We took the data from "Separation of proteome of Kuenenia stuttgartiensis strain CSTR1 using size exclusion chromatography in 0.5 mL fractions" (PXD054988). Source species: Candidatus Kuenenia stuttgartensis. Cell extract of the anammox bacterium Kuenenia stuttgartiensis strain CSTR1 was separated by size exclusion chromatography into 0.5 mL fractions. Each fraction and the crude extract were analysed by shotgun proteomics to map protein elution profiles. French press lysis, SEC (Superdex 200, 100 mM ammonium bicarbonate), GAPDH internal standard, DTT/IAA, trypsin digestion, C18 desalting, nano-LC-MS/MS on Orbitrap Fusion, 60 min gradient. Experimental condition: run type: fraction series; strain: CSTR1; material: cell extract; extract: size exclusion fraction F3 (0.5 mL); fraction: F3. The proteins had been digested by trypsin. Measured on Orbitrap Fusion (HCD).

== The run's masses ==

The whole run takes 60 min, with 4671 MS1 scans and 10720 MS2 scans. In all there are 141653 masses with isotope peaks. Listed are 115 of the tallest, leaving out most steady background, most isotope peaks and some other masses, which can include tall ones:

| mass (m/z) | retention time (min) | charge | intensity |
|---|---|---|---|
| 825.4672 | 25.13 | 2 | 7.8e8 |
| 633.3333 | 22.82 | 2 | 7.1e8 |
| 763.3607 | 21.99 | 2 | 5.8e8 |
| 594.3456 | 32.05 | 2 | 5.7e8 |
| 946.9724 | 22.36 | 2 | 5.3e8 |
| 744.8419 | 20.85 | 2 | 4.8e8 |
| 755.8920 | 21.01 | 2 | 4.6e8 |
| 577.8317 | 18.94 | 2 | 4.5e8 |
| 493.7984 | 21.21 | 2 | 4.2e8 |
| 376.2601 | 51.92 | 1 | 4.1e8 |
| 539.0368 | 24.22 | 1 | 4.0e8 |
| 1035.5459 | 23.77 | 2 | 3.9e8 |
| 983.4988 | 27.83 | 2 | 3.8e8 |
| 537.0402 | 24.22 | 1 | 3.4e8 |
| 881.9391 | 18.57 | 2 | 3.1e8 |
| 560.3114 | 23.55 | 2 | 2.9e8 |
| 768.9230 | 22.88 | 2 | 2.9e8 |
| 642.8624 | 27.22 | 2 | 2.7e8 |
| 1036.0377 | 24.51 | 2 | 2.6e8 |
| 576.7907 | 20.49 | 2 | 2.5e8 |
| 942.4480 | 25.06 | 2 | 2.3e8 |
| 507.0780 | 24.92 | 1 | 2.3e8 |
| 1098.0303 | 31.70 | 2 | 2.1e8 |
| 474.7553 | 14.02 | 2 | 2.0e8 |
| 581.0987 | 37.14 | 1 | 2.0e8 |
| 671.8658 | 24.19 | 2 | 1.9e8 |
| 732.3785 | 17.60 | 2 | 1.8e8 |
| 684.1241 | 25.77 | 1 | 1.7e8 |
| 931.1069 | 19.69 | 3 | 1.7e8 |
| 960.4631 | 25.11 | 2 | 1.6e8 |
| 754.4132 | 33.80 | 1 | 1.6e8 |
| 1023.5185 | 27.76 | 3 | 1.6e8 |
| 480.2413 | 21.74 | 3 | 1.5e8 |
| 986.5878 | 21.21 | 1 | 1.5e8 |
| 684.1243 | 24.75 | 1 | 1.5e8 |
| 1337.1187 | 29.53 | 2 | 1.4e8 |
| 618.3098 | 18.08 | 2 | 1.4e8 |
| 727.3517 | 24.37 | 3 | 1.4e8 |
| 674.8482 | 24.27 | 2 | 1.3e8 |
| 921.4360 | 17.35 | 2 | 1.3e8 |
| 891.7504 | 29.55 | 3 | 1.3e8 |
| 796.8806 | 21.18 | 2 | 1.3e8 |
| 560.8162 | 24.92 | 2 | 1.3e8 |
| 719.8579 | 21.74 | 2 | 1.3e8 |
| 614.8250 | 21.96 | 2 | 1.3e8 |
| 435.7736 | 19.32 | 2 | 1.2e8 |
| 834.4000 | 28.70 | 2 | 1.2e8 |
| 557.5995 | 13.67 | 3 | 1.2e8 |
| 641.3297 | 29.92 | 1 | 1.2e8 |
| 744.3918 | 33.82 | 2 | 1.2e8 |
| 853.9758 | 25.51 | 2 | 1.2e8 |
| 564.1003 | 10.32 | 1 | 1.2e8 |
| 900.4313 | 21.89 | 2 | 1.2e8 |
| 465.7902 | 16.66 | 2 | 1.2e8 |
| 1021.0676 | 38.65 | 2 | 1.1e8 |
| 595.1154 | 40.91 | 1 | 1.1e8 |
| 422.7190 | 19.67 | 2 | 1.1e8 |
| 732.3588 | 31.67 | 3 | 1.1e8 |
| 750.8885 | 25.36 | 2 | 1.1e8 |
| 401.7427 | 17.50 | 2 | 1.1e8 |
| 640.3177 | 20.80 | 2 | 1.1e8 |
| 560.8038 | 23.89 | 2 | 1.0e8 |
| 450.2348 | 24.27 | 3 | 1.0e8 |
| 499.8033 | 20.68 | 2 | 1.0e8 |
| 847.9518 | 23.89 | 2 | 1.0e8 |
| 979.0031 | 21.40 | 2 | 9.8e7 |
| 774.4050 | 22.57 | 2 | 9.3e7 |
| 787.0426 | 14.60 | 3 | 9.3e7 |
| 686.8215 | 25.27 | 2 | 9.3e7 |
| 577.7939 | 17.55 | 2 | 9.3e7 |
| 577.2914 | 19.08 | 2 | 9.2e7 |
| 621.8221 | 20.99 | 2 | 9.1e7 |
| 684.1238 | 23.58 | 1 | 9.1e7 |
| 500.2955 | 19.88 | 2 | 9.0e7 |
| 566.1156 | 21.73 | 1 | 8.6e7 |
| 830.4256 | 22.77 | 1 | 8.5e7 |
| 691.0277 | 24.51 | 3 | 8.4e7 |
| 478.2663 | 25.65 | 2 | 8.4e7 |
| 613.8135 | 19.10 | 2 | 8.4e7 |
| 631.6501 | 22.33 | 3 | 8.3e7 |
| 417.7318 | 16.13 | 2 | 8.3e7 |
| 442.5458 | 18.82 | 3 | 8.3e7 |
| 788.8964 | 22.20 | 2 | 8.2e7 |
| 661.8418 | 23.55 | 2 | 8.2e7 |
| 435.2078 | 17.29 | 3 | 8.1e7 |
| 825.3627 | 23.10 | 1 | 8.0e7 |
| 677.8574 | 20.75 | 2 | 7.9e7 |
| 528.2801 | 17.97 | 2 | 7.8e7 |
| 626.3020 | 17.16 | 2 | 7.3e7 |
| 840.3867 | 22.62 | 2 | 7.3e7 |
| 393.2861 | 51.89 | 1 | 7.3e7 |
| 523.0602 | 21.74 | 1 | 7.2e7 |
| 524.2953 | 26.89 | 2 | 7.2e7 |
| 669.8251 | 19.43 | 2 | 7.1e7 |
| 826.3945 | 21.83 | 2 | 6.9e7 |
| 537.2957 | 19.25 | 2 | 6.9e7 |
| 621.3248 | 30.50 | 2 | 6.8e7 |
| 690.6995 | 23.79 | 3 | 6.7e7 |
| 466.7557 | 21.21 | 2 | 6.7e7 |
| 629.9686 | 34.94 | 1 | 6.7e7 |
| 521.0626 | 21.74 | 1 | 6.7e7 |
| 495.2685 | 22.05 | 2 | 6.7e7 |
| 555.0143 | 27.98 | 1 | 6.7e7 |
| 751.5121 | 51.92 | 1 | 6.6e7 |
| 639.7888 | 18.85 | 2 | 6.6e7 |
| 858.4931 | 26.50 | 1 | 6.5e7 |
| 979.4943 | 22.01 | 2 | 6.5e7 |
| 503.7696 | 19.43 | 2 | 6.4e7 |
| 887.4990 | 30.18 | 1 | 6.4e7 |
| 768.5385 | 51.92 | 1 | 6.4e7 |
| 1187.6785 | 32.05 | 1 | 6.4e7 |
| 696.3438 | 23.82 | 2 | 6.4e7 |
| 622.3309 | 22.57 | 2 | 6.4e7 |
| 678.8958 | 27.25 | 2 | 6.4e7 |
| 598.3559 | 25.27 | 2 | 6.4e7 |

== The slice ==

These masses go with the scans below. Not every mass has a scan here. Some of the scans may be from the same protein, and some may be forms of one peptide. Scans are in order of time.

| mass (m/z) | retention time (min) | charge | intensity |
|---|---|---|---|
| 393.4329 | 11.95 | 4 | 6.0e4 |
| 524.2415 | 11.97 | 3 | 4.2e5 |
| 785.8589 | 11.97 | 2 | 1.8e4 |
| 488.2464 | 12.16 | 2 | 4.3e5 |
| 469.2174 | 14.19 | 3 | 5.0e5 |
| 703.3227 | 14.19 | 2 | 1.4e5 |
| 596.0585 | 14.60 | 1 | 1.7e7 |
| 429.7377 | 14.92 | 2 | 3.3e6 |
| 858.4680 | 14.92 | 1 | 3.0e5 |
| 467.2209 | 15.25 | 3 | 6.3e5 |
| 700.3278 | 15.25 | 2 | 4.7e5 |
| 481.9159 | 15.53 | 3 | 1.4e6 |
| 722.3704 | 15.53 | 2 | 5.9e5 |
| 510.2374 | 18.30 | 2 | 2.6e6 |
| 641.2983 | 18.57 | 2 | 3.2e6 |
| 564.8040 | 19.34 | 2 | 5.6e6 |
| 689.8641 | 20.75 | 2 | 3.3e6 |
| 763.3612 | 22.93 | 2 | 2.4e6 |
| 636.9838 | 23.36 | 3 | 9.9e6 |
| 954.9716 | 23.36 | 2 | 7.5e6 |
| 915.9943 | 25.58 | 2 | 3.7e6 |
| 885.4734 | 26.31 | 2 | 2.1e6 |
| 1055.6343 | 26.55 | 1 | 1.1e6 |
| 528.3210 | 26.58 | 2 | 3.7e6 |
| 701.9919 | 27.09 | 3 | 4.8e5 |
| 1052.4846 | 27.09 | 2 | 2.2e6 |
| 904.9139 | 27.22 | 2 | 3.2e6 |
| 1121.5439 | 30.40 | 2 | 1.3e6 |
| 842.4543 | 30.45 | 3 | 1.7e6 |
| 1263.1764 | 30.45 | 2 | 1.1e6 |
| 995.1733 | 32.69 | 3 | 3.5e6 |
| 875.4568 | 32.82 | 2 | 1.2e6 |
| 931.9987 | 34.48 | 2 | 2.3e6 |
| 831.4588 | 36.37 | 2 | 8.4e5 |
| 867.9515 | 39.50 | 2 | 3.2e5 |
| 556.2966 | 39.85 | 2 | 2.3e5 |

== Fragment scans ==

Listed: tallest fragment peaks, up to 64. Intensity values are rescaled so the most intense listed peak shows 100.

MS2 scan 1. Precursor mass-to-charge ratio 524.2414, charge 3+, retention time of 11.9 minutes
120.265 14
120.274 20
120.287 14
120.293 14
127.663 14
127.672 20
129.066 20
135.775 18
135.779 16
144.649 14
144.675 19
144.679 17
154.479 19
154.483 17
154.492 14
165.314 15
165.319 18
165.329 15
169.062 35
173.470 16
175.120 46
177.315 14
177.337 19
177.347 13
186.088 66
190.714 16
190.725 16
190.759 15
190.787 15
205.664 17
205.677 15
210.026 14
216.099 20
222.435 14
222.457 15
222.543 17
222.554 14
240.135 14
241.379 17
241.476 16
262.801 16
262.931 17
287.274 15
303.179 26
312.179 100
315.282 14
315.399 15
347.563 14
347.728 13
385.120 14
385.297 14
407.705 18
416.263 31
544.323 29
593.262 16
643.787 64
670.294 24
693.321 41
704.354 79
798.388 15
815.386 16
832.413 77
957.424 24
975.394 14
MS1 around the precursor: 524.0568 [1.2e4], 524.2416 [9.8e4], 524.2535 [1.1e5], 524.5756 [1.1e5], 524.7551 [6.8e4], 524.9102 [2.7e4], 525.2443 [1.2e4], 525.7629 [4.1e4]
Matched peaks: b2-NH3 169.062, y1 175.120, b2 186.088, y2 312.179, y9²⁺ 593.262, y10²⁺ 643.787, y5 670.294, y11²⁺ 693.321, y6 798.388
Suggested sequence: GQVTEEEKENDHR
Match confidence: 99%
Also possible: -

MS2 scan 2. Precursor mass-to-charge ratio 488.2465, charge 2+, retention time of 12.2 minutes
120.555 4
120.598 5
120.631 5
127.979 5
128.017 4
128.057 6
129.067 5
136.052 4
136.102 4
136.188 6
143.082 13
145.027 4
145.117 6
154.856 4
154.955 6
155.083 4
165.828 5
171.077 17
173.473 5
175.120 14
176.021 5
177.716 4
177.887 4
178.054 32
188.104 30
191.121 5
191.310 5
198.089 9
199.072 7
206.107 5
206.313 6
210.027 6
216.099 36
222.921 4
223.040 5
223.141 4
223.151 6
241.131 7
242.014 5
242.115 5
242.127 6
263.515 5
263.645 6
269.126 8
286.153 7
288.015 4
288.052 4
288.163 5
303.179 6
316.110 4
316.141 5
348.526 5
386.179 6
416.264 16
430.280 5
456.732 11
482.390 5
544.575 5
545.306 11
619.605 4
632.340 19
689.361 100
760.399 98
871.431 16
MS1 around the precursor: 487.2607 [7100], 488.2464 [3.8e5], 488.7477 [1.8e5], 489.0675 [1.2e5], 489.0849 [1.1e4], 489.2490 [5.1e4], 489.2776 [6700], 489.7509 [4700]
Matched peaks: internal AG 129.067, y1 175.120, a2 188.104, b2-H2O 198.089, b2-NH3 199.072, b2 216.099, b3-H2O 269.126, y2-NH3 286.153, y2 303.179, y3 416.264, y4 545.306, y5 632.340, y6 689.361, y7 760.399
Suggested sequence: NTAGSEIQR
Match confidence: 99%
Also possible: -

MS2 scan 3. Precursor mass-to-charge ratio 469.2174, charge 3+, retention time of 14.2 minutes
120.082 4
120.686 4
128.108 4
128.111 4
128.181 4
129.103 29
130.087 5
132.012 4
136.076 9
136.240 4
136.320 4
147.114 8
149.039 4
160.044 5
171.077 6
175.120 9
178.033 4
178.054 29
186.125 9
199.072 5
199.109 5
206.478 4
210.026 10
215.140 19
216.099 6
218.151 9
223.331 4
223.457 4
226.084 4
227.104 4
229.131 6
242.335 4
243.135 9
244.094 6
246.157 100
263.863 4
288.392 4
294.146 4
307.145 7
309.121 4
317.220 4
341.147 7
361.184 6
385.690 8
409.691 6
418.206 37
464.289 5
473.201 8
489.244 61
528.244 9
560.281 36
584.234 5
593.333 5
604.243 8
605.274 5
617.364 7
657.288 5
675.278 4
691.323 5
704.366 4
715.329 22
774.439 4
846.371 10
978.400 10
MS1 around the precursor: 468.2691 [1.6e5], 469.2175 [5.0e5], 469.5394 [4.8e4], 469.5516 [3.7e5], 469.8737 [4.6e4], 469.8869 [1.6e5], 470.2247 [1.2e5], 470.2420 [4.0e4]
Matched peaks: y1 175.120, internal GK 186.125, a2 215.140, y2-NH3 229.131, b2 243.135, internal AGD 244.094, y2 246.157, y3 361.184, y4 418.206, y5 489.244, y6 560.281, y7 691.323, b7 715.329, b8 846.371, y10 978.400
Suggested sequence: LEGKGDDMAAGDAR
Match confidence: 99%
Also possible: -

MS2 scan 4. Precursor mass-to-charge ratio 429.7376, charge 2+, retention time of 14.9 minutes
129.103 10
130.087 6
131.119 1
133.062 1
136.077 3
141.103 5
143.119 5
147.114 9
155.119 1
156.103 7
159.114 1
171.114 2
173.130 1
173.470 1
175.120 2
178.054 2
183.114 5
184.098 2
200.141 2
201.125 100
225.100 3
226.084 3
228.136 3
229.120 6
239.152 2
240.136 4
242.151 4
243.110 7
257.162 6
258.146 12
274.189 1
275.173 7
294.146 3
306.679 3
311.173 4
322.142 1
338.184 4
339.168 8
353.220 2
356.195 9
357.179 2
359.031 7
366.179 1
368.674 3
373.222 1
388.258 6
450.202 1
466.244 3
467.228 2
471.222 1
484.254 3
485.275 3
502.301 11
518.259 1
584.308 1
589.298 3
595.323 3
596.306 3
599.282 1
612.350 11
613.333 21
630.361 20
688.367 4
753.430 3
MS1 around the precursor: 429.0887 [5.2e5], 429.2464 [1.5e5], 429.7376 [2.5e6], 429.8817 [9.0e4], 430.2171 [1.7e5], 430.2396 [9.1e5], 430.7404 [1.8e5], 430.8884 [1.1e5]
Matched peaks: y1-H2O 129.103, y1-NH3 130.087, y1 147.114, internal NL-CO 200.141, a2 201.125, internal NL 228.136, b2 229.120, internal IQ 242.151, internal QN 243.110, y2-H2O 257.162, y2-NH3 258.146, y2 275.173, b3-H2O 339.168, internal IQN 356.195, b3 357.179, y3 388.258, b4 471.222, internal QNLQ 484.254, y4-NH3 485.275, y4 502.301, b5 584.308, y5-NH3 613.333, y5 630.361
Suggested sequence: DIQNLQK
Match confidence: 99%
Also possible: -

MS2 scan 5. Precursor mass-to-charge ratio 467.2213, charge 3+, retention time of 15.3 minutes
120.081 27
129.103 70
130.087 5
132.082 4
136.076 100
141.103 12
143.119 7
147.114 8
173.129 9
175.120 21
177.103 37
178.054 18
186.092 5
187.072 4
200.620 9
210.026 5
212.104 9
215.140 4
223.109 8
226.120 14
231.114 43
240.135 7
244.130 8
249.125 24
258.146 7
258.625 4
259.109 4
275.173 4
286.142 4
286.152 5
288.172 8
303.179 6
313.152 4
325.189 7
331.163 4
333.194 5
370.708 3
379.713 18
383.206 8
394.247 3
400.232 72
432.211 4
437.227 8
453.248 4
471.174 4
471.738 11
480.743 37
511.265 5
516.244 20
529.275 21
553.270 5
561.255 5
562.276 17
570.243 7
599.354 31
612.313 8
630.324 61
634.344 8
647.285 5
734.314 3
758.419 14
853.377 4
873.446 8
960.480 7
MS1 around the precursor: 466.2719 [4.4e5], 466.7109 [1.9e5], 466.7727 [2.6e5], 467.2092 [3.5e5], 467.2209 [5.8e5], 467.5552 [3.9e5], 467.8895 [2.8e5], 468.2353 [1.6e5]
Matched peaks: immonium F 120.081, immonium Y 136.076, y1 175.120, y3²⁺ 200.620, internal PQ 226.120, internal DK 244.130, a2 249.125, b2-H2O 259.109, y2-NH3 286.152, y2 303.179, internal SDK-H2O 313.152, internal SDK 331.163, y6-H2O²⁺ 370.708, y6²⁺ 379.713, y3-NH3 383.206, y3 400.232, internal SDKT 432.211, y7²⁺ 437.227, y8-H2O²⁺ 471.738, y8²⁺ 480.743, y4-H2O 511.265, y4 529.275, y9-H2O²⁺ 553.270, y9²⁺ 562.276, y5-H2O 612.313, y5 630.324, y6 758.419, b7-H2O 853.377, y7 873.446, y8 960.480
Suggested sequence: EFYSDKTEPQR
Match confidence: 99%
Also possible: -

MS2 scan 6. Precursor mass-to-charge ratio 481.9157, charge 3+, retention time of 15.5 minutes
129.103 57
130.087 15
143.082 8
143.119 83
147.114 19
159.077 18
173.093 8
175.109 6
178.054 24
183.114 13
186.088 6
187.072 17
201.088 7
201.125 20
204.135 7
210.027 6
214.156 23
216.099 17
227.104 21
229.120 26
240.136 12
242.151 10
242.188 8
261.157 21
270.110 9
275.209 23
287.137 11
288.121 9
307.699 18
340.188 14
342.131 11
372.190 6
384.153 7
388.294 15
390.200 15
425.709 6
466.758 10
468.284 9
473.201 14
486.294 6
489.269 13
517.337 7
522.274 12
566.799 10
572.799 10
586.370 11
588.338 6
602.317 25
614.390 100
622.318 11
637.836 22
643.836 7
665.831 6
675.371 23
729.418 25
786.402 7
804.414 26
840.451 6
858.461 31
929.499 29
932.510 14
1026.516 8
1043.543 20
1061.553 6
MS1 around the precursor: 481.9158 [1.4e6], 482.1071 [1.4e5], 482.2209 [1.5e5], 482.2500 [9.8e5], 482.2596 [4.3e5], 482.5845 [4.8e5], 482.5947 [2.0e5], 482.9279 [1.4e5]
Matched peaks: y1-H2O 129.103, y1-NH3 130.087, y1 147.114, a2 201.125, b2 229.120, internal DAT-H2O 270.110, y2 275.209, internal ATN 287.137, internal DAT 288.121, y5²⁺ 307.699, internal PEI 340.188, internal EDP 342.131, y3 388.294, internal PEIK 468.284, y4 517.337, y9²⁺ 522.274, y10²⁺ 572.799, y5 614.390, y12²⁺ 665.831, y6 729.418, y7-H2O 840.451, y7 858.461, y8 929.499, y9-NH3 1026.516, y9 1043.543
Suggested sequence: IDATNAEDPEIKK
Match confidence: 99%
Also possible: -

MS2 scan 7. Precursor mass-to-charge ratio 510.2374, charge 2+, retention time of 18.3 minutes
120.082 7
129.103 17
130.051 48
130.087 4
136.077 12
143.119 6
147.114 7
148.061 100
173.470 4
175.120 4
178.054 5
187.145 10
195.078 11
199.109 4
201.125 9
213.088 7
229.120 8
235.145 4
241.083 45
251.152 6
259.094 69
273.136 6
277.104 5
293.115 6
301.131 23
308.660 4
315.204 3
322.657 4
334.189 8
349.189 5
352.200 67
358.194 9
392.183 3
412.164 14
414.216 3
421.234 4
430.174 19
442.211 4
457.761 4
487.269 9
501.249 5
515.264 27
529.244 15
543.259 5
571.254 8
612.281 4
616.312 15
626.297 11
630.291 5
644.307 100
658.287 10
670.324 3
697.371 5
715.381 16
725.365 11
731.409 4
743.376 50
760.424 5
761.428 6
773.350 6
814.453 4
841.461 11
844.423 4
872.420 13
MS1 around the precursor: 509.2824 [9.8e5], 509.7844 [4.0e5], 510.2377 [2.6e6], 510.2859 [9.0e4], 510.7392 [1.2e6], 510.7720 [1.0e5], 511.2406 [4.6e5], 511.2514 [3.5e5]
Matched peaks: y1-H2O 130.051, immonium Y 136.077, y1 148.061, a2 187.145, internal EV-CO 201.125, internal EV 229.120, internal LH 251.152, y2-H2O 259.094, internal HY-CO 273.136, y2 277.104, internal YE 293.115, internal HY 301.131, b5²⁺ 322.657, b3-H2O 334.189, b3 352.200, internal YEV 392.183, internal HYE-H2O 412.164, internal LHY 414.216, internal HYE 430.174, a4 487.269, b4 515.264, internal HYEV 529.244, internal LHYE 543.259, a5 616.312, b5-H2O 626.297, b5 644.307, a6 715.381, b6-H2O 725.365, b6 743.376, a7 844.423, b7 872.420
Suggested sequence: TLHYEVEE
Match confidence: 80%
Also possible: -

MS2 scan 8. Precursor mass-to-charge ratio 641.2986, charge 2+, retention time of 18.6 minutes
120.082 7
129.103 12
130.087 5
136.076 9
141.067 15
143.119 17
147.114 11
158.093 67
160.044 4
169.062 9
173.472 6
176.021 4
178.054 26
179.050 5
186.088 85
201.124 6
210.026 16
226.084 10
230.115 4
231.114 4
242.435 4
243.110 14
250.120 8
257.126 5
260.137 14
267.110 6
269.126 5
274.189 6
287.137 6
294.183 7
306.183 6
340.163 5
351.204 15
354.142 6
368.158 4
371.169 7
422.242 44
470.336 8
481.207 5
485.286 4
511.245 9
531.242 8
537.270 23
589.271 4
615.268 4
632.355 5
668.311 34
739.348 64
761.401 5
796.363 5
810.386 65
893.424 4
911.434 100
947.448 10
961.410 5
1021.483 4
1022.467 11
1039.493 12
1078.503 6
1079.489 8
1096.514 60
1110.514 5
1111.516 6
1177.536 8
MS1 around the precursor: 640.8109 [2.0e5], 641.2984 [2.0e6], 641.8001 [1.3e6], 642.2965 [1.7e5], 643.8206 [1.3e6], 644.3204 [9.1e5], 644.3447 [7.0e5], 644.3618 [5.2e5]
Matched peaks: immonium F 120.082, y1-H2O 129.103, y1-NH3 130.087, y1 147.114, a2 158.093, b2-NH3 169.062, b2 186.088, b3-NH3 226.084, internal QT 230.115, b3 243.110, internal AGQ 257.126, internal GQT-H2O 269.126, internal GQT 287.137, y2 294.183, y3 351.204, b4-NH3 354.142, b4 371.169, y4 422.242, y10-H2O²⁺ 511.245, y5 537.270, y6 668.311, y7 739.348, y8 810.386, y9-H2O 893.424, y9 911.434, y10-H2O 1021.483, y10-NH3 1022.467, y10 1039.493, y11-H2O 1078.503, y11-NH3 1079.489, y11 1096.514
Suggested sequence: NAGQTAAMDAGFK
Match confidence: 99%
Also possible: -

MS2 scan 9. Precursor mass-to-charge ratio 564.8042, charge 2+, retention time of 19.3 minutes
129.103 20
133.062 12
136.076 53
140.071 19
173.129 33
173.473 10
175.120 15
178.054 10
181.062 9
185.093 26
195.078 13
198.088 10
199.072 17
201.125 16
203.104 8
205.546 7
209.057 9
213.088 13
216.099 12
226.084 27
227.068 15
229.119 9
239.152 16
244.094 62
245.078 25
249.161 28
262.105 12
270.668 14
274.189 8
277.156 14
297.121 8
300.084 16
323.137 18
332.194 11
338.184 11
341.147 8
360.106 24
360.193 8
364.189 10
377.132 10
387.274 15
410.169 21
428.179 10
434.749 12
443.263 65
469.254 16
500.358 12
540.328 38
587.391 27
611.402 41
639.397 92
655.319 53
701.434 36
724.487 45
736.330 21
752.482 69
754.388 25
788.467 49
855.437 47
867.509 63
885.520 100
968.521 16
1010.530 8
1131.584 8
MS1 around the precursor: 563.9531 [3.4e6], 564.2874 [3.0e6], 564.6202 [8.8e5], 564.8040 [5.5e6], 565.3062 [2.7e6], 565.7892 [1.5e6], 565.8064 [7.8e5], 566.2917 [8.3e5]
Matched peaks: y1 175.120, a2 216.099, b2-H2O 226.084, b2-NH3 227.068, b2 244.094, y2 274.189, b3-H2O 323.137, b3 341.147, y3 387.274, b4-H2O 410.169, b4 428.179, y8-NH3²⁺ 434.749, y8²⁺ 443.263, y4 500.358, y5 587.391, y6 701.434, y7 788.467, y8-H2O 867.509, y8 885.520
Suggested sequence: ENPSNSLLVR
Match confidence: 99%
Also possible: -
Further peaks fit a co-eluting peptide: ETQSIYLTVGEHNAK, 3+, precursor 563.95. Ions: y3 332.194, y4 469.254, y6 655.319, y7 754.388, y8 855.437, y9 968.521, y10 1131.584

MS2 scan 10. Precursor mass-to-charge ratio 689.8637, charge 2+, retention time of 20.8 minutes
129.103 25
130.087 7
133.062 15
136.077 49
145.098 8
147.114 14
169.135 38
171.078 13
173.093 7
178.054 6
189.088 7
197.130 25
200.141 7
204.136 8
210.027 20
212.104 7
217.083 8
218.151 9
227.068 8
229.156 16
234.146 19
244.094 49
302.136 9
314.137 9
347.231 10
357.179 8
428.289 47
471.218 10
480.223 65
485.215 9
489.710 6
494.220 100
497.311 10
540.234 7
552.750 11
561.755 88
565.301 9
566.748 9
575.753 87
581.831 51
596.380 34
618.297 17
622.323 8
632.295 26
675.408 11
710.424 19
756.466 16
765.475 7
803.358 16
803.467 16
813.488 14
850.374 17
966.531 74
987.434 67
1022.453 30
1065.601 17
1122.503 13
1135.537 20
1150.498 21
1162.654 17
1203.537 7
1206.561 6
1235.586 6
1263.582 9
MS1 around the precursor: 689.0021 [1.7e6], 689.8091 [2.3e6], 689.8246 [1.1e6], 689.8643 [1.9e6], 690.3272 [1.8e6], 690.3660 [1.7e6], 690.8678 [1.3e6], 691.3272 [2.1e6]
Matched peaks: y1-H2O 129.103, y1-NH3 130.087, immonium Y 136.077, y1 147.114, a2 189.088, b2 217.083, y2 234.146, b3 314.137, y3 347.231, y10²⁺ 581.831, y6 675.408, y7 803.467, y8 966.531, y9 1065.601, y10 1162.654
Suggested sequence: TDPVYQNTIISK
Match confidence: 99%
Also possible: -

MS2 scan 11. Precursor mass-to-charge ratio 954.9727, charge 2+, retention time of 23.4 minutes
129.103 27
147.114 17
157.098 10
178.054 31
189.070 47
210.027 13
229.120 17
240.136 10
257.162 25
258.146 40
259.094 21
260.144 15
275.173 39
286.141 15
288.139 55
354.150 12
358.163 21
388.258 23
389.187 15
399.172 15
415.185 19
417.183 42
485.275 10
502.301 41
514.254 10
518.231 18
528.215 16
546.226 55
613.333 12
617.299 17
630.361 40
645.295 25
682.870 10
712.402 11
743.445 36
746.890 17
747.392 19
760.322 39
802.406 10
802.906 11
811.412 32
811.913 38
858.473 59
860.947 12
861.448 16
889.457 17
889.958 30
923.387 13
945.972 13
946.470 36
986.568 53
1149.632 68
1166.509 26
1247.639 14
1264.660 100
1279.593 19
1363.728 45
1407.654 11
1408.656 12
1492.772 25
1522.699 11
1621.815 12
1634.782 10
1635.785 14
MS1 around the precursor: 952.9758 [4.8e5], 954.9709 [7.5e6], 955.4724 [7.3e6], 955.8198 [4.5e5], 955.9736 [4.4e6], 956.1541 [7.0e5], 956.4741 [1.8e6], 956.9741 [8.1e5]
Against scan 4, the neutral mass is about 1050.47 Da heavier. The peaks in common include that scan's y1, y2, y3, y4 and y5. Shifted by that mass: that scan's b2 to 1279.593 (b11 here), b3 to 1407.654 (b12 here), b5 to 1634.782 (b14 here).
Matched peaks: y1-H2O 129.103, y1 147.114, internal GV 157.098, b2 189.070, internal VE 229.120, y2-H2O 257.162, y2-NH3 258.146, internal EE 259.094, a3 260.144, y2 275.173, internal GVE 286.141, b3 288.139, internal VEE 358.163, y3 388.258, a4 389.187, b4-H2O 399.172, internal GVEE 415.185, b4 417.183, y4-NH3 485.275, y4 502.301, a5 518.231, b5-H2O 528.215, b5 546.226, y5-NH3 613.333, a6 617.299, y5 630.361, b6 645.295, y6 743.445, y12²⁺ 746.890, y12²⁺ isotope 747.392, b7 760.322, y13-H2O²⁺ 802.406, y13-H2O²⁺ isotope 802.906, y13²⁺ 811.412, y13²⁺ isotope 811.913, y7 858.473, y14²⁺ 860.947, y14²⁺ isotope 861.448, y15²⁺ 889.457, y15²⁺ isotope 889.958, b8 923.387, prec-H2O²⁺ 945.972, prec-NH3²⁺ 946.470, y8 986.568, y9 1149.632, b10 1166.509, y10-NH3 1247.639, y10 1264.660, b11 1279.593, y11 1363.728, b12 1407.654, b12 isotope 1408.656, y12 1492.772, y13 1621.815, b14 1634.782, b14 isotope 1635.785
Suggested sequence: MGVEEVDYKDIQNLQK
Match confidence: 99%
Also possible: -

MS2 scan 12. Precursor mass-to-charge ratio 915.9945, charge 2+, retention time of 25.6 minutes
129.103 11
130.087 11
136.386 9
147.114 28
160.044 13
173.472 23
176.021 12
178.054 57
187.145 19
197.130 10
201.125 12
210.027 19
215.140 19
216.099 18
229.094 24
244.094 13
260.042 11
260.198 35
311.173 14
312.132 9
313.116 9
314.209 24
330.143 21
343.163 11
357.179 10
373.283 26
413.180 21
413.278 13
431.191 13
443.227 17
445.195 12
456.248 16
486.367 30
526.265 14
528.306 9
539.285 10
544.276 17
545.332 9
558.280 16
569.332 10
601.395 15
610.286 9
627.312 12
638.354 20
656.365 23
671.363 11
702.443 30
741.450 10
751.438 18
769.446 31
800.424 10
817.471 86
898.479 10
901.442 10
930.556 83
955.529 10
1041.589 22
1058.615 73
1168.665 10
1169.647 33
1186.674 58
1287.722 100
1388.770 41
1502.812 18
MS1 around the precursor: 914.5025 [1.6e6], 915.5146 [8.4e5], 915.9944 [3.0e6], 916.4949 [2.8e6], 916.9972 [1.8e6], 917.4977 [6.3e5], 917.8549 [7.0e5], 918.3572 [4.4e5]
Matched peaks: y1-H2O 129.103, y1-NH3 130.087, y1 147.114, a2 187.145, b2-H2O 197.130, b2 215.140, internal TN 216.099, internal NN 229.094, y2 260.198, b3-H2O 311.173, internal TNN-H2O 312.132, internal TNN 330.143, internal QID 357.179, y3 373.283, internal TNNT 431.191, b4 443.227, internal IDTD 445.195, y4 486.367, b5-H2O 526.265, b5 544.276, y5 601.395, b6-H2O 627.312, y6 702.443, y14-NH3²⁺ 800.424, y7 817.471, b8 901.442, y8 930.556, y9-NH3 1041.589, y9 1058.615, y10-H2O 1168.665, y10-NH3 1169.647, y10 1186.674, y11 1287.722, y12 1388.770, y13 1502.812
Suggested sequence: ITNNTTQQIDTDLLIK
Match confidence: 99%
Also possible: -

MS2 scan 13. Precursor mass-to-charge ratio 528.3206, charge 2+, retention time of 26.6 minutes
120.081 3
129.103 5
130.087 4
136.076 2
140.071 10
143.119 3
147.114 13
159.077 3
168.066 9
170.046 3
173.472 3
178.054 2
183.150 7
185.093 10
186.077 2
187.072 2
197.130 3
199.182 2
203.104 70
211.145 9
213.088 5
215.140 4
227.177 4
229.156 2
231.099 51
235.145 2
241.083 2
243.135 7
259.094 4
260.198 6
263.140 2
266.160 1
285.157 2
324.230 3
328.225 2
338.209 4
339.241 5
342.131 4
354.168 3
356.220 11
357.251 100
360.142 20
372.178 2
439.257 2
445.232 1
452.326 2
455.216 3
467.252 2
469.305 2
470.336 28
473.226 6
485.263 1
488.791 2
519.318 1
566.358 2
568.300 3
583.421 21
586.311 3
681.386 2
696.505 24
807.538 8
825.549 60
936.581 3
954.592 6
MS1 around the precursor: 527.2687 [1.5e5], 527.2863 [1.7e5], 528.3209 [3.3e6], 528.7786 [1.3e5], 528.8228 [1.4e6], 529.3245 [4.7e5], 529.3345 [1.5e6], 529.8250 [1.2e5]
Matched peaks: y1-H2O 129.103, y1-NH3 130.087, y1 147.114, internal LP-CO 183.150, internal LL-CO 199.182, a2 203.104, internal LP 211.145, b2-H2O 213.088, internal EL-CO 215.140, internal LL 227.177, b2 231.099, internal EE-H2O 241.083, internal EL 243.135, internal EE 259.094, y2 260.198, internal LLP 324.230, internal ELL-H2O 338.209, y3-H2O 339.241, b3-H2O 342.131, internal EEL-H2O 354.168, internal ELL 356.220, y3 357.251, b3 360.142, internal EEL 372.178, a4 445.232, y4-H2O 452.326, b4-H2O 455.216, internal ELLL 469.305, y4 470.336, b4 473.226, internal EELL 485.263, prec-H2O²⁺ 519.318, b5-H2O 568.300, y5 583.421, b5 586.311, b6-H2O 681.386, y6 696.505, y7-H2O 807.538, y7 825.549, y8-H2O 936.581, y8 954.592
Suggested sequence: TEELLLPLK
Match confidence: 99%
Also possible: -

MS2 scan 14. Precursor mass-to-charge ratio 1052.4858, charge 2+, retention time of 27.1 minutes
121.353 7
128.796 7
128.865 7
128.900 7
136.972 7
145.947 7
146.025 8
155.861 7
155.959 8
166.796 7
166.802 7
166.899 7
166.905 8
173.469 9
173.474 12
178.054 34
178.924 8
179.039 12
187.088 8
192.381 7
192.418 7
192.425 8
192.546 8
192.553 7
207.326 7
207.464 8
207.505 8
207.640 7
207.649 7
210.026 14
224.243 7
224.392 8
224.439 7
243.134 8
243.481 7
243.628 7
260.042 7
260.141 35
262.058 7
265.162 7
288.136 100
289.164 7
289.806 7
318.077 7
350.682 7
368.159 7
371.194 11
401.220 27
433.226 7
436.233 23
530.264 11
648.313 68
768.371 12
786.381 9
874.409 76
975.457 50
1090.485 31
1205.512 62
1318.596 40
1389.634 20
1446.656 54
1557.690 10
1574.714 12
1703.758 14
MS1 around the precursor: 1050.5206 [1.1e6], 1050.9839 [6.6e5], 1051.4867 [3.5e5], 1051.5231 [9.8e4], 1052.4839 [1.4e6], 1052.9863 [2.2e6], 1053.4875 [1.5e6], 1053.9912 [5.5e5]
Matched peaks: internal IE 243.134, a2 260.141, b2 288.136, y2 289.164, internal IEQ 371.194, b3 401.220, y3 436.233, b4 530.264, y5 648.313, b7-H2O 768.371, b7 786.381, y7 874.409, y8 975.457, y9 1090.485, y10 1205.512, y11 1318.596, y12 1389.634, y13 1446.656, y14-NH3 1557.690, y14 1574.714, y15 1703.758
Suggested sequence: TWIEQGAIDDTPEPDFNR
Match confidence: 99%
Also possible: -

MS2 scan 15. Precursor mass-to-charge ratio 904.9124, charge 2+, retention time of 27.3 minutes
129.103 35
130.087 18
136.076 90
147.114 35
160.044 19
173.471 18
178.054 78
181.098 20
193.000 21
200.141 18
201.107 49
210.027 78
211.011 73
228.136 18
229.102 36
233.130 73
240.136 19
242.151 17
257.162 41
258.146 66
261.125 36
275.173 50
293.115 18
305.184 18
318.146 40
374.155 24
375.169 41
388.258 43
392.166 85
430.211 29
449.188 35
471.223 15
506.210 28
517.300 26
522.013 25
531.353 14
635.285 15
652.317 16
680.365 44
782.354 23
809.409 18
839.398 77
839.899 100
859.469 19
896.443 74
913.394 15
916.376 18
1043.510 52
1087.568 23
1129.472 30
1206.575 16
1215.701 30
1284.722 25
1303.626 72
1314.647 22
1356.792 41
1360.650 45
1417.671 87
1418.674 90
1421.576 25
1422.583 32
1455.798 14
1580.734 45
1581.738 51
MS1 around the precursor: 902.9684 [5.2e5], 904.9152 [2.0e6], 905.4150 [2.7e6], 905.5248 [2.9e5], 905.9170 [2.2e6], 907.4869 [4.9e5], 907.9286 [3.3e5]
Matched peaks: y1-H2O 129.103, y1-NH3 130.087, immonium Y 136.076, y1 147.114, a2 201.107, b2 229.102, internal PY-CO 233.130, internal IQ 242.151, y2-H2O 257.162, y2-NH3 258.146, internal PY 261.125, y2 275.173, internal EY 293.115, internal PYG 318.146, b3-H2O 374.155, internal PYGG 375.169, y3 388.258, b3 392.166, b4 449.188, b5 506.210, y4 517.300, internal PYGGPY 635.285, y10²⁺ 652.317, y5 680.365, y13-NH3²⁺ 782.354, y6 809.409, y14²⁺ 839.398, y14²⁺ isotope 839.899, y7 896.443, b8 913.394, y8 1043.510, b10 1129.472, y9 1206.575, y10 1303.626, y11 1360.650, y12 1417.671, y12 isotope 1418.674, b12 1421.576, b12 isotope 1422.583, y13 1580.734, y13 isotope 1581.738
Suggested sequence: MPYGGPYFSEYEIQK
Match confidence: 99%
Also possible: -

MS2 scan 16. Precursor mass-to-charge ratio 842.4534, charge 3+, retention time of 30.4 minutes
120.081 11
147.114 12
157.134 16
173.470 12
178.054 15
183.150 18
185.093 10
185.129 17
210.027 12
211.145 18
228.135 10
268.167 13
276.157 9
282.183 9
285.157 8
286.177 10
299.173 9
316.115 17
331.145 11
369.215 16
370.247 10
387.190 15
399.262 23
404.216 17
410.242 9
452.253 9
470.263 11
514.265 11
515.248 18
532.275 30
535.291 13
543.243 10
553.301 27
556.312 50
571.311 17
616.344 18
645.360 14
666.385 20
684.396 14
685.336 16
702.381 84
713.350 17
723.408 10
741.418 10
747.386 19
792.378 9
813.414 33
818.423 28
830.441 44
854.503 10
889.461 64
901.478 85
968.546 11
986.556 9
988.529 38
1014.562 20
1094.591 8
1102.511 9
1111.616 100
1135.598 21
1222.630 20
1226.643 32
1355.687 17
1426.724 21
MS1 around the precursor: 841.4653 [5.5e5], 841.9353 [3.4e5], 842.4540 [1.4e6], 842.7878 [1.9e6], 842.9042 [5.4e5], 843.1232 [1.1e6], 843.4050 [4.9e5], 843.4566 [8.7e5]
Matched peaks: y1 147.114, a2 157.134, internal PL-CO 183.150, b2 185.129, internal PL 211.145, internal GLG 228.135, b3-H2O 268.167, y2 276.157, internal PLA 282.183, internal GLGG 285.157, b3 286.177, internal QGI 299.173, internal AED 316.115, b4-H2O 369.215, y3-NH3 387.190, y3 404.216, internal PLAQ 410.242, b5-H2O 470.263, y4-H2O 514.265, y4-NH3 515.248, y4 532.275, y10²⁺ 556.312, b6-H2O 571.311, y5 645.360, b7-H2O 684.396, y6 702.381, b8-H2O 741.418, y7-NH3 813.414, y16-H2O²⁺ 818.423, y7 830.441, b9-H2O 854.503, y8 901.478, b11-H2O 968.546, b11 986.556, y9 1014.562, y10-NH3 1094.591, y10 1111.616, y11 1226.643, y12 1355.687, y13 1426.724
Suggested sequence: ALTTTTIGLGGIAEDPLAQGIQQEK
Match confidence: 99%
Also possible: -

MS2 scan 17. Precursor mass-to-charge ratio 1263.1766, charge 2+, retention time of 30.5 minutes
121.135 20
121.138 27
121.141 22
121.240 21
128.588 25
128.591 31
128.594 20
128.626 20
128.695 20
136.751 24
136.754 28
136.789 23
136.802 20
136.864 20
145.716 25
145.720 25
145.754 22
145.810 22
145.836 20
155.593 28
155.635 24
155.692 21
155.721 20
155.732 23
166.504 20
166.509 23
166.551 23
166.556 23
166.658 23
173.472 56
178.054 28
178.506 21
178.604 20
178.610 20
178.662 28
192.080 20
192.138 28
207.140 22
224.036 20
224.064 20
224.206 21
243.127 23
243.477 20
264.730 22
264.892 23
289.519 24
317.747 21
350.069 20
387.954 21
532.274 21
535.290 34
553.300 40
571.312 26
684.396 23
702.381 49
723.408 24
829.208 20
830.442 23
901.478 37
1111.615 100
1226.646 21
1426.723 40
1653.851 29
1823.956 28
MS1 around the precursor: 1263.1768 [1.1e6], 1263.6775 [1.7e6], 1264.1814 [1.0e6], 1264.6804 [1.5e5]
The same neutral mass as scan 16, at another charge and at about the same time. The peaks in common include that scan's y4, y6, y7, y8, y10, y11 and y13.
Matched peaks: y4 532.274, b6-H2O 571.312, b7-H2O 684.396, y6 702.381, y7 830.442, y8 901.478, y10 1111.615, y11 1226.646, y13 1426.723, y16 1653.851
Suggested sequence: ALTTTTIGLGGIAEDPLAQGIQQEK
Match confidence: 90%
Also possible: -

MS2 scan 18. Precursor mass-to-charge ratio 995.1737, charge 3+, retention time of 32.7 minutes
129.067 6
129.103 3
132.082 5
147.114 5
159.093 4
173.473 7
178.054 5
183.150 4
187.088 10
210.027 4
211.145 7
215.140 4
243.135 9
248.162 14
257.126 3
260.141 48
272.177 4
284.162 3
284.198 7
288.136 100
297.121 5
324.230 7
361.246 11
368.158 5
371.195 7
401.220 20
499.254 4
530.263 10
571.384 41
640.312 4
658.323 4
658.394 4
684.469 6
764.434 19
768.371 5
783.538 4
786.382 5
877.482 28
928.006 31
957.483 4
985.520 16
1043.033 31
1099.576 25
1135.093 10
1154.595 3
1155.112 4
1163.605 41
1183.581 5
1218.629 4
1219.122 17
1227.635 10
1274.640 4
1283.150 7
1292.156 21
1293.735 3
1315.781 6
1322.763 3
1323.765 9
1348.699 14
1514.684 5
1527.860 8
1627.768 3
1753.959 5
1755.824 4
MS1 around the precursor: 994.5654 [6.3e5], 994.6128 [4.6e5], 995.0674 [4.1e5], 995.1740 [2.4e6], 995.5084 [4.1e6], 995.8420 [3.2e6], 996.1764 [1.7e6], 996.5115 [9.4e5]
Relative to scan 14, the neutral mass is about 879.54 Da heavier. Recurring here: that scan's b2, b3, b4 and b7. Shifted by that mass: scan 14's y3 to 1315.781 (y11 here), y5 to 1527.860 (y13 here), y7 to 1753.959 (y15 here).
Matched peaks: internal GA 129.067, y1-H2O 129.103, y1 147.114, immonium W 159.093, internal LP-CO 183.150, internal LP 211.145, internal LT 215.140, internal IE 243.135, y2 248.162, internal QGA 257.126, a2 260.141, b2 288.136, internal LPL 324.230, y3 361.246, internal IEQ 371.195, b3 401.220, b4 530.263, y5 571.384, b5-H2O 640.312, b5 658.323, y11²⁺ 658.394, y6 684.469, y13²⁺ 764.434, b7-H2O 768.371, y7 783.538, b7 786.382, y15²⁺ 877.482, y16²⁺ 928.006, y17²⁺ 985.520, y18²⁺ 1043.033, y19²⁺ 1099.576, y20²⁺ 1135.093, y21-H2O²⁺ 1154.595, y21²⁺ 1163.605, y22-H2O²⁺ 1218.629, y22-NH3²⁺ 1219.122, y22²⁺ 1227.635, y23-H2O²⁺ 1283.150, y23²⁺ 1292.156, y11 1315.781, y24²⁺ 1348.699, y13 1527.860, y15 1753.959
Suggested sequence: TWIEQGAIDDTPEPDFNRDVLPLLTK
Match confidence: 99%
Also possible: -

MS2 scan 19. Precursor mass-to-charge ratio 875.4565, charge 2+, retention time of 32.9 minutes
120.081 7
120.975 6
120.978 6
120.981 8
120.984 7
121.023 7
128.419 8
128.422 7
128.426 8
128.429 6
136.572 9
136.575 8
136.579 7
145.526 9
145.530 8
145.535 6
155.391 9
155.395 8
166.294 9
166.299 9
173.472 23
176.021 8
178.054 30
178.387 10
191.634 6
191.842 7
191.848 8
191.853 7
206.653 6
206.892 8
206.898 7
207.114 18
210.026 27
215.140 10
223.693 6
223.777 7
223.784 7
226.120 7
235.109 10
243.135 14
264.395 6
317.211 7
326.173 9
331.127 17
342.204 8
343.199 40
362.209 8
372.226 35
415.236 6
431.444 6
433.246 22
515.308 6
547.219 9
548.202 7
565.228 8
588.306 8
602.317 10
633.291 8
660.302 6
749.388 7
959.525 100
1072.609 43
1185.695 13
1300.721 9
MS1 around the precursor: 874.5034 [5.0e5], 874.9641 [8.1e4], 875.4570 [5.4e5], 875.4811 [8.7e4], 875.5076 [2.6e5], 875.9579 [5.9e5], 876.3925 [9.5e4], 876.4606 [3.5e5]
Matched peaks: immonium F 120.081, a2 207.114, b2 235.109, internal TND 331.127, internal DIL 342.204, internal LFT 362.209, y3 372.226, b5-H2O 547.219, b5-NH3 548.202, b5 565.228, internal PLFTE 588.306, y5 602.317, b6-H2O 660.302, y6 749.388, y8 959.525, y9 1072.609, y10 1185.695, y11 1300.721
Suggested sequence: SFTNDILPLFTEPQK
Match confidence: 99%
Also possible: -

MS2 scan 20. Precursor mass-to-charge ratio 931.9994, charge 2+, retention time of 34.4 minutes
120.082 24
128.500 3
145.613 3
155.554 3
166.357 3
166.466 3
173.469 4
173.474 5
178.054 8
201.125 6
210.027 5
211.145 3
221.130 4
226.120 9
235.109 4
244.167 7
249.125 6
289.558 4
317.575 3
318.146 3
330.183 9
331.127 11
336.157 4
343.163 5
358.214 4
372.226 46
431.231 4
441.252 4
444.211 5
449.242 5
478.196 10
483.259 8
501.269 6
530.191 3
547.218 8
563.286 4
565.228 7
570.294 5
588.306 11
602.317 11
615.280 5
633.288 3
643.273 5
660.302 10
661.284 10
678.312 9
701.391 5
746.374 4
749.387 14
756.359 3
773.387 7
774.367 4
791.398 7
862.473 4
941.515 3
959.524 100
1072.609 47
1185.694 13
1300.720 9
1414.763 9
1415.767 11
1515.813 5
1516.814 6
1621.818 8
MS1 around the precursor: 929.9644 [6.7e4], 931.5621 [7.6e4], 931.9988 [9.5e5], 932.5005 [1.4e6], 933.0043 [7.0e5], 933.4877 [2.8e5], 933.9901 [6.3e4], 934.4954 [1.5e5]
Against scan 19, this peptide measures about 113.09 Da heavier. The peaks in common include that scan's y3, y5, y6, y8, y9, y10 and y11. Moved by the same mass: scan 19's b5 to 678.312 (b6 here).
Matched peaks: immonium F 120.082, b2 201.125, internal LP 211.145, internal FT-CO 221.130, internal PQ 226.120, internal SF 235.109, internal FT 249.125, internal SFT-H2O 318.146, b3-H2O 330.183, internal TND 331.127, internal SFT 336.157, internal NDI 343.163, internal PLF 358.214, y3 372.226, b4-H2O 431.231, internal TNDI 444.211, b4 449.242, internal FTND 478.196, y4-H2O 483.259, y4 501.269, b5 563.286, internal PLFTE 588.306, y5 602.317, b6-H2O 660.302, b6-NH3 661.284, b6 678.312, y6 749.387, b7-H2O 773.387, b7-NH3 774.367, b7 791.398, y7 862.473, y8-H2O 941.515, y8 959.524, y9 1072.609, y10 1185.694, y11 1300.720, y12 1414.763, y12 isotope 1415.767, y13 1515.813, y13 isotope 1516.814
Suggested sequence: ISFTNDILPLFTEPQK
Match confidence: 99%
Also possible: -

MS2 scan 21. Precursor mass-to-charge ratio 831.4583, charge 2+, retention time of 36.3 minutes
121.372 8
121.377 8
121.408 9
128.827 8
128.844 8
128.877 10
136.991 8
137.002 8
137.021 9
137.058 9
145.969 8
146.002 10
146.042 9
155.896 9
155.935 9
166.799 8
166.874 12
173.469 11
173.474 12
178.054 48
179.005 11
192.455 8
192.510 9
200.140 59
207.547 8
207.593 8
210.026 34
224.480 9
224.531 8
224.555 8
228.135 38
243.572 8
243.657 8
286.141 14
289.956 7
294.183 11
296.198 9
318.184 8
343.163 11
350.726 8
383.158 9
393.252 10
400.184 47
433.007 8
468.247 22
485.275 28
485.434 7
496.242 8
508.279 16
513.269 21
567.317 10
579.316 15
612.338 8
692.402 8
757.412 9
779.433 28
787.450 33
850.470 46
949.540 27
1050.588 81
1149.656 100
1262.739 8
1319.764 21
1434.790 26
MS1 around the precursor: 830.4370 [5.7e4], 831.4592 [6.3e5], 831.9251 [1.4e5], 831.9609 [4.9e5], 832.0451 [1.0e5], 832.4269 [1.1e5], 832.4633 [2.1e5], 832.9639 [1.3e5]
Matched peaks: a2 200.140, b2 228.135, internal LDG 286.141, y2 294.183, b3 343.163, b4-NH3 383.158, y3 393.252, b4 400.184, a5 485.275, b5-NH3 496.242, y4 508.279, b5 513.269, y5 579.316, b6 612.338, y6 692.402, y7 779.433, y8 850.470, y9 949.540, y10 1050.588, y11 1149.656, y12 1262.739, y13 1319.764, y14 1434.790
Suggested sequence: NLDGIVTVASLADVFK
Match confidence: 99%
Also possible: -

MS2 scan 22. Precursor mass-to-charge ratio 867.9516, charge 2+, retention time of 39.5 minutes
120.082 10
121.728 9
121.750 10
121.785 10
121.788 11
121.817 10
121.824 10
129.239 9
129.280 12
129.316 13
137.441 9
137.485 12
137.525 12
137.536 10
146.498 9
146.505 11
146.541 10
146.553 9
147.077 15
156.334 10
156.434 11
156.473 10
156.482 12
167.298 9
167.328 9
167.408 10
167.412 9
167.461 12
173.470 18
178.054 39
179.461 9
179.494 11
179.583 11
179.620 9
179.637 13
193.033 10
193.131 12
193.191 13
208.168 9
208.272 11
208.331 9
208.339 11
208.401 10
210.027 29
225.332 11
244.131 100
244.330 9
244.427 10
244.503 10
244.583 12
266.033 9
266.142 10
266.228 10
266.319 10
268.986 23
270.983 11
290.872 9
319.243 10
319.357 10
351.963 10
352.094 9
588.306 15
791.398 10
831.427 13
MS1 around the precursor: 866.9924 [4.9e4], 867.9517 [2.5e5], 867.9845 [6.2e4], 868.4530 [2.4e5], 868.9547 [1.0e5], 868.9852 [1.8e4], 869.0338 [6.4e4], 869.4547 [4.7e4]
Against scan 20, this peptide measures about 128.10 Da lighter. The peaks in common include scan 20's b7. Moved by the same mass: scan 20's y3 to 244.131 (y2 here), y8 to 831.427 (y7 here).
Matched peaks: immonium F 120.082, y1 147.077, y2 244.131, b7 791.398, y7 831.427
Suggested sequence: ISFTNDILPLFTEPQ
Match confidence: 65%
Also possible: -

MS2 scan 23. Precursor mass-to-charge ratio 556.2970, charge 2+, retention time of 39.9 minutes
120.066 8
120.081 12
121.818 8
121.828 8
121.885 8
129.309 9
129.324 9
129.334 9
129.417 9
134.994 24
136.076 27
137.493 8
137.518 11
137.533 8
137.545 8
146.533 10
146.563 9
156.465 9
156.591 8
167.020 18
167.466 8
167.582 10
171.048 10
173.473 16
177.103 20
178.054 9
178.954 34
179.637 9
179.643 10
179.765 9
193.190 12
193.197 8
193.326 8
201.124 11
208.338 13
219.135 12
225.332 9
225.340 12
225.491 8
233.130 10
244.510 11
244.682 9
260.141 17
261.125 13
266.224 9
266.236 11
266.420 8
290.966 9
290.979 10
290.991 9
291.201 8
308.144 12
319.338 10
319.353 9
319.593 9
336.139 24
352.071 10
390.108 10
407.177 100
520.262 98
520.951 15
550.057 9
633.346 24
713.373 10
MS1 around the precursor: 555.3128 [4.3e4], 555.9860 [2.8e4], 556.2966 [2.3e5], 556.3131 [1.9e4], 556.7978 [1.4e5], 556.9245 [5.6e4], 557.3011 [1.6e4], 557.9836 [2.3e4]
Matched peaks: y1 120.066, immonium F 120.081, immonium Y 136.076, a1 177.103, y2-H2O 201.124, y2 219.135, a2 308.144, b2 336.139, b3 407.177, b4 520.262, b5 633.346
Suggested sequence: [+57.0215]-FMALLPYVT
Match confidence: 75%
Also possible: -

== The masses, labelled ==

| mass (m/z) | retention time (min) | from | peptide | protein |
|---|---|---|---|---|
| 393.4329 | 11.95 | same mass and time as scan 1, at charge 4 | GQVTEEEKENDHR | Putative (Diheme) protein (Q1Q6M1) |
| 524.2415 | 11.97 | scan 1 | GQVTEEEKENDHR | Putative (Diheme) protein (Q1Q6M1) |
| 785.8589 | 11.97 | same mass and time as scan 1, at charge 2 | GQVTEEEKENDHR | Putative (Diheme) protein (Q1Q6M1) |
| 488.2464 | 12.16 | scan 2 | NTAGSEIQR | Uncharacterized protein (Q1Q1Q8) |
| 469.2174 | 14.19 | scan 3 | LEGKGDDMAAGDAR | Putative (Diheme) protein (Q1Q6M1) |
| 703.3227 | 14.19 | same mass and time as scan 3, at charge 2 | LEGKGDDMAAGDAR | Putative (Diheme) protein (Q1Q6M1) |
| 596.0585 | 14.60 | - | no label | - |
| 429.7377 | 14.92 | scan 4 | DIQNLQK | rpsR |
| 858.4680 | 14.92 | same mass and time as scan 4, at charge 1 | DIQNLQK | rpsR |
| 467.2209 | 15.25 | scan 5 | EFYSDKTEPQR | Exported protein (Q1PV56) |
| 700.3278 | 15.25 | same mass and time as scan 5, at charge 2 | EFYSDKTEPQR | Exported protein (Q1PV56) |
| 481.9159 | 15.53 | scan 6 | IDATNAEDPEIKK | dsbD |
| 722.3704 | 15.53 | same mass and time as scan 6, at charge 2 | IDATNAEDPEIKK | dsbD |
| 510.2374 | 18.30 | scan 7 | TLHYEVEE (uncertain) | Putative dolichyl-phosphate beta-D-mannosyltransferase (Q1Q1N1), if the peptide is right |
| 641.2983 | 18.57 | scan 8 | NAGQTAAMDAGFK | Putative dolichyl-phosphate beta-D-mannosyltransferase (Q1Q1N1) |
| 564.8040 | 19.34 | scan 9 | ENPSNSLLVR | Putative (Diheme) protein (Q1Q6M1) |
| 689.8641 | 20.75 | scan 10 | TDPVYQNTIISK | SSD domain-containing protein (Q1PUR2) |
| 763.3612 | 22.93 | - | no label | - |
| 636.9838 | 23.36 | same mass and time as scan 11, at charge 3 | MGVEEVDYKDIQNLQK | rpsR |
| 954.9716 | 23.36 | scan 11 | MGVEEVDYKDIQNLQK | rpsR |
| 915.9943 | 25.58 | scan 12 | ITNNTTQQIDTDLLIK | Exported protein (Q1PV56) |
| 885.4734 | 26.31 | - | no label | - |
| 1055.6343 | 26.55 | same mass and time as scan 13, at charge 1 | TEELLLPLK | dsbD |
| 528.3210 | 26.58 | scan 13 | TEELLLPLK | dsbD |
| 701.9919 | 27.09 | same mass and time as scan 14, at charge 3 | TWIEQGAIDDTPEPDFNR | Putative (Diheme) protein (Q1Q6M1) |
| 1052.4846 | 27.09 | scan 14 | TWIEQGAIDDTPEPDFNR | Putative (Diheme) protein (Q1Q6M1) |
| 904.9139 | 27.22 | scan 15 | MPYGGPYFSEYEIQK | Putative (Diheme) protein (Q1Q6M1) |
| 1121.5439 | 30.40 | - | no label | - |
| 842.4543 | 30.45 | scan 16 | ALTTTTIGLGGIAEDPLAQGIQQEK | Exported protein (Q1PV56) |
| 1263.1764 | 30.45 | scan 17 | ALTTTTIGLGGIAEDPLAQGIQQEK | Exported protein (Q1PV56) |
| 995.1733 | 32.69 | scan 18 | TWIEQGAIDDTPEPDFNRDVLPLLTK | Putative (Diheme) protein (Q1Q6M1) |
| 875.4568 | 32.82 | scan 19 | SFTNDILPLFTEPQK | Putative (Diheme) protein (Q1Q6M1) |
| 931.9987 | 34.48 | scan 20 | ISFTNDILPLFTEPQK | Putative (Diheme) protein (Q1Q6M1) |
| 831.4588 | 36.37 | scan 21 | NLDGIVTVASLADVFK | SSD domain-containing protein (Q1PUR2) |
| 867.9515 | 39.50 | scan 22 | ISFTNDILPLFTEPQ (uncertain) | Putative (Diheme) protein (Q1Q6M1), if the peptide is right |
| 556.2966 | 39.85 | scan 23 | [+57.0215]-FMALLPYVT (uncertain) | rpsR, if the peptide is right |

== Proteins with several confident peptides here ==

- Scans 1, 3, 9, 14, 15, 18, 19 and 20: 8 peptides of Putative (Diheme) protein (KsCSTR_35950, Q1Q6M1, Kuenenia stuttgartiensis). These scans cover residues 55-70, 136-149, 167-192, 246-255 and 259-286 of its 328 residues. Scan 22 may belong here too.
- Scans 4 and 11: 2 peptides of Small ribosomal subunit protein bS18 (rpsR, Q1Q7I5, Kuenenia stuttgartiensis). These scans cover residues 17-32 of its 73 residues. Scan 23 may belong here too.
- Scans 5, 12, 16 and 17: 3 peptides of Exported protein (KsCSTR_00780, Q1PV56, Kuenenia stuttgartiensis). These scans cover residues 78-93 and 105-140 of its 197 residues.
- Scans 6 and 13: 2 peptides of Cytochrome c-type biogenesis protein DsbD, protein-disulfide reductase (dsbD, A0A6G7GRW7, Kuenenia stuttgartiensis). These scans cover residues 143-151 and 552-564 of its 609 residues.
- Scans 10 and 21: 2 peptides of SSD domain-containing protein (kustb0226, Q1PUR2, Kuenenia stuttgartiensis). These scans cover residues 93-108 and 138-149 of its 759 residues.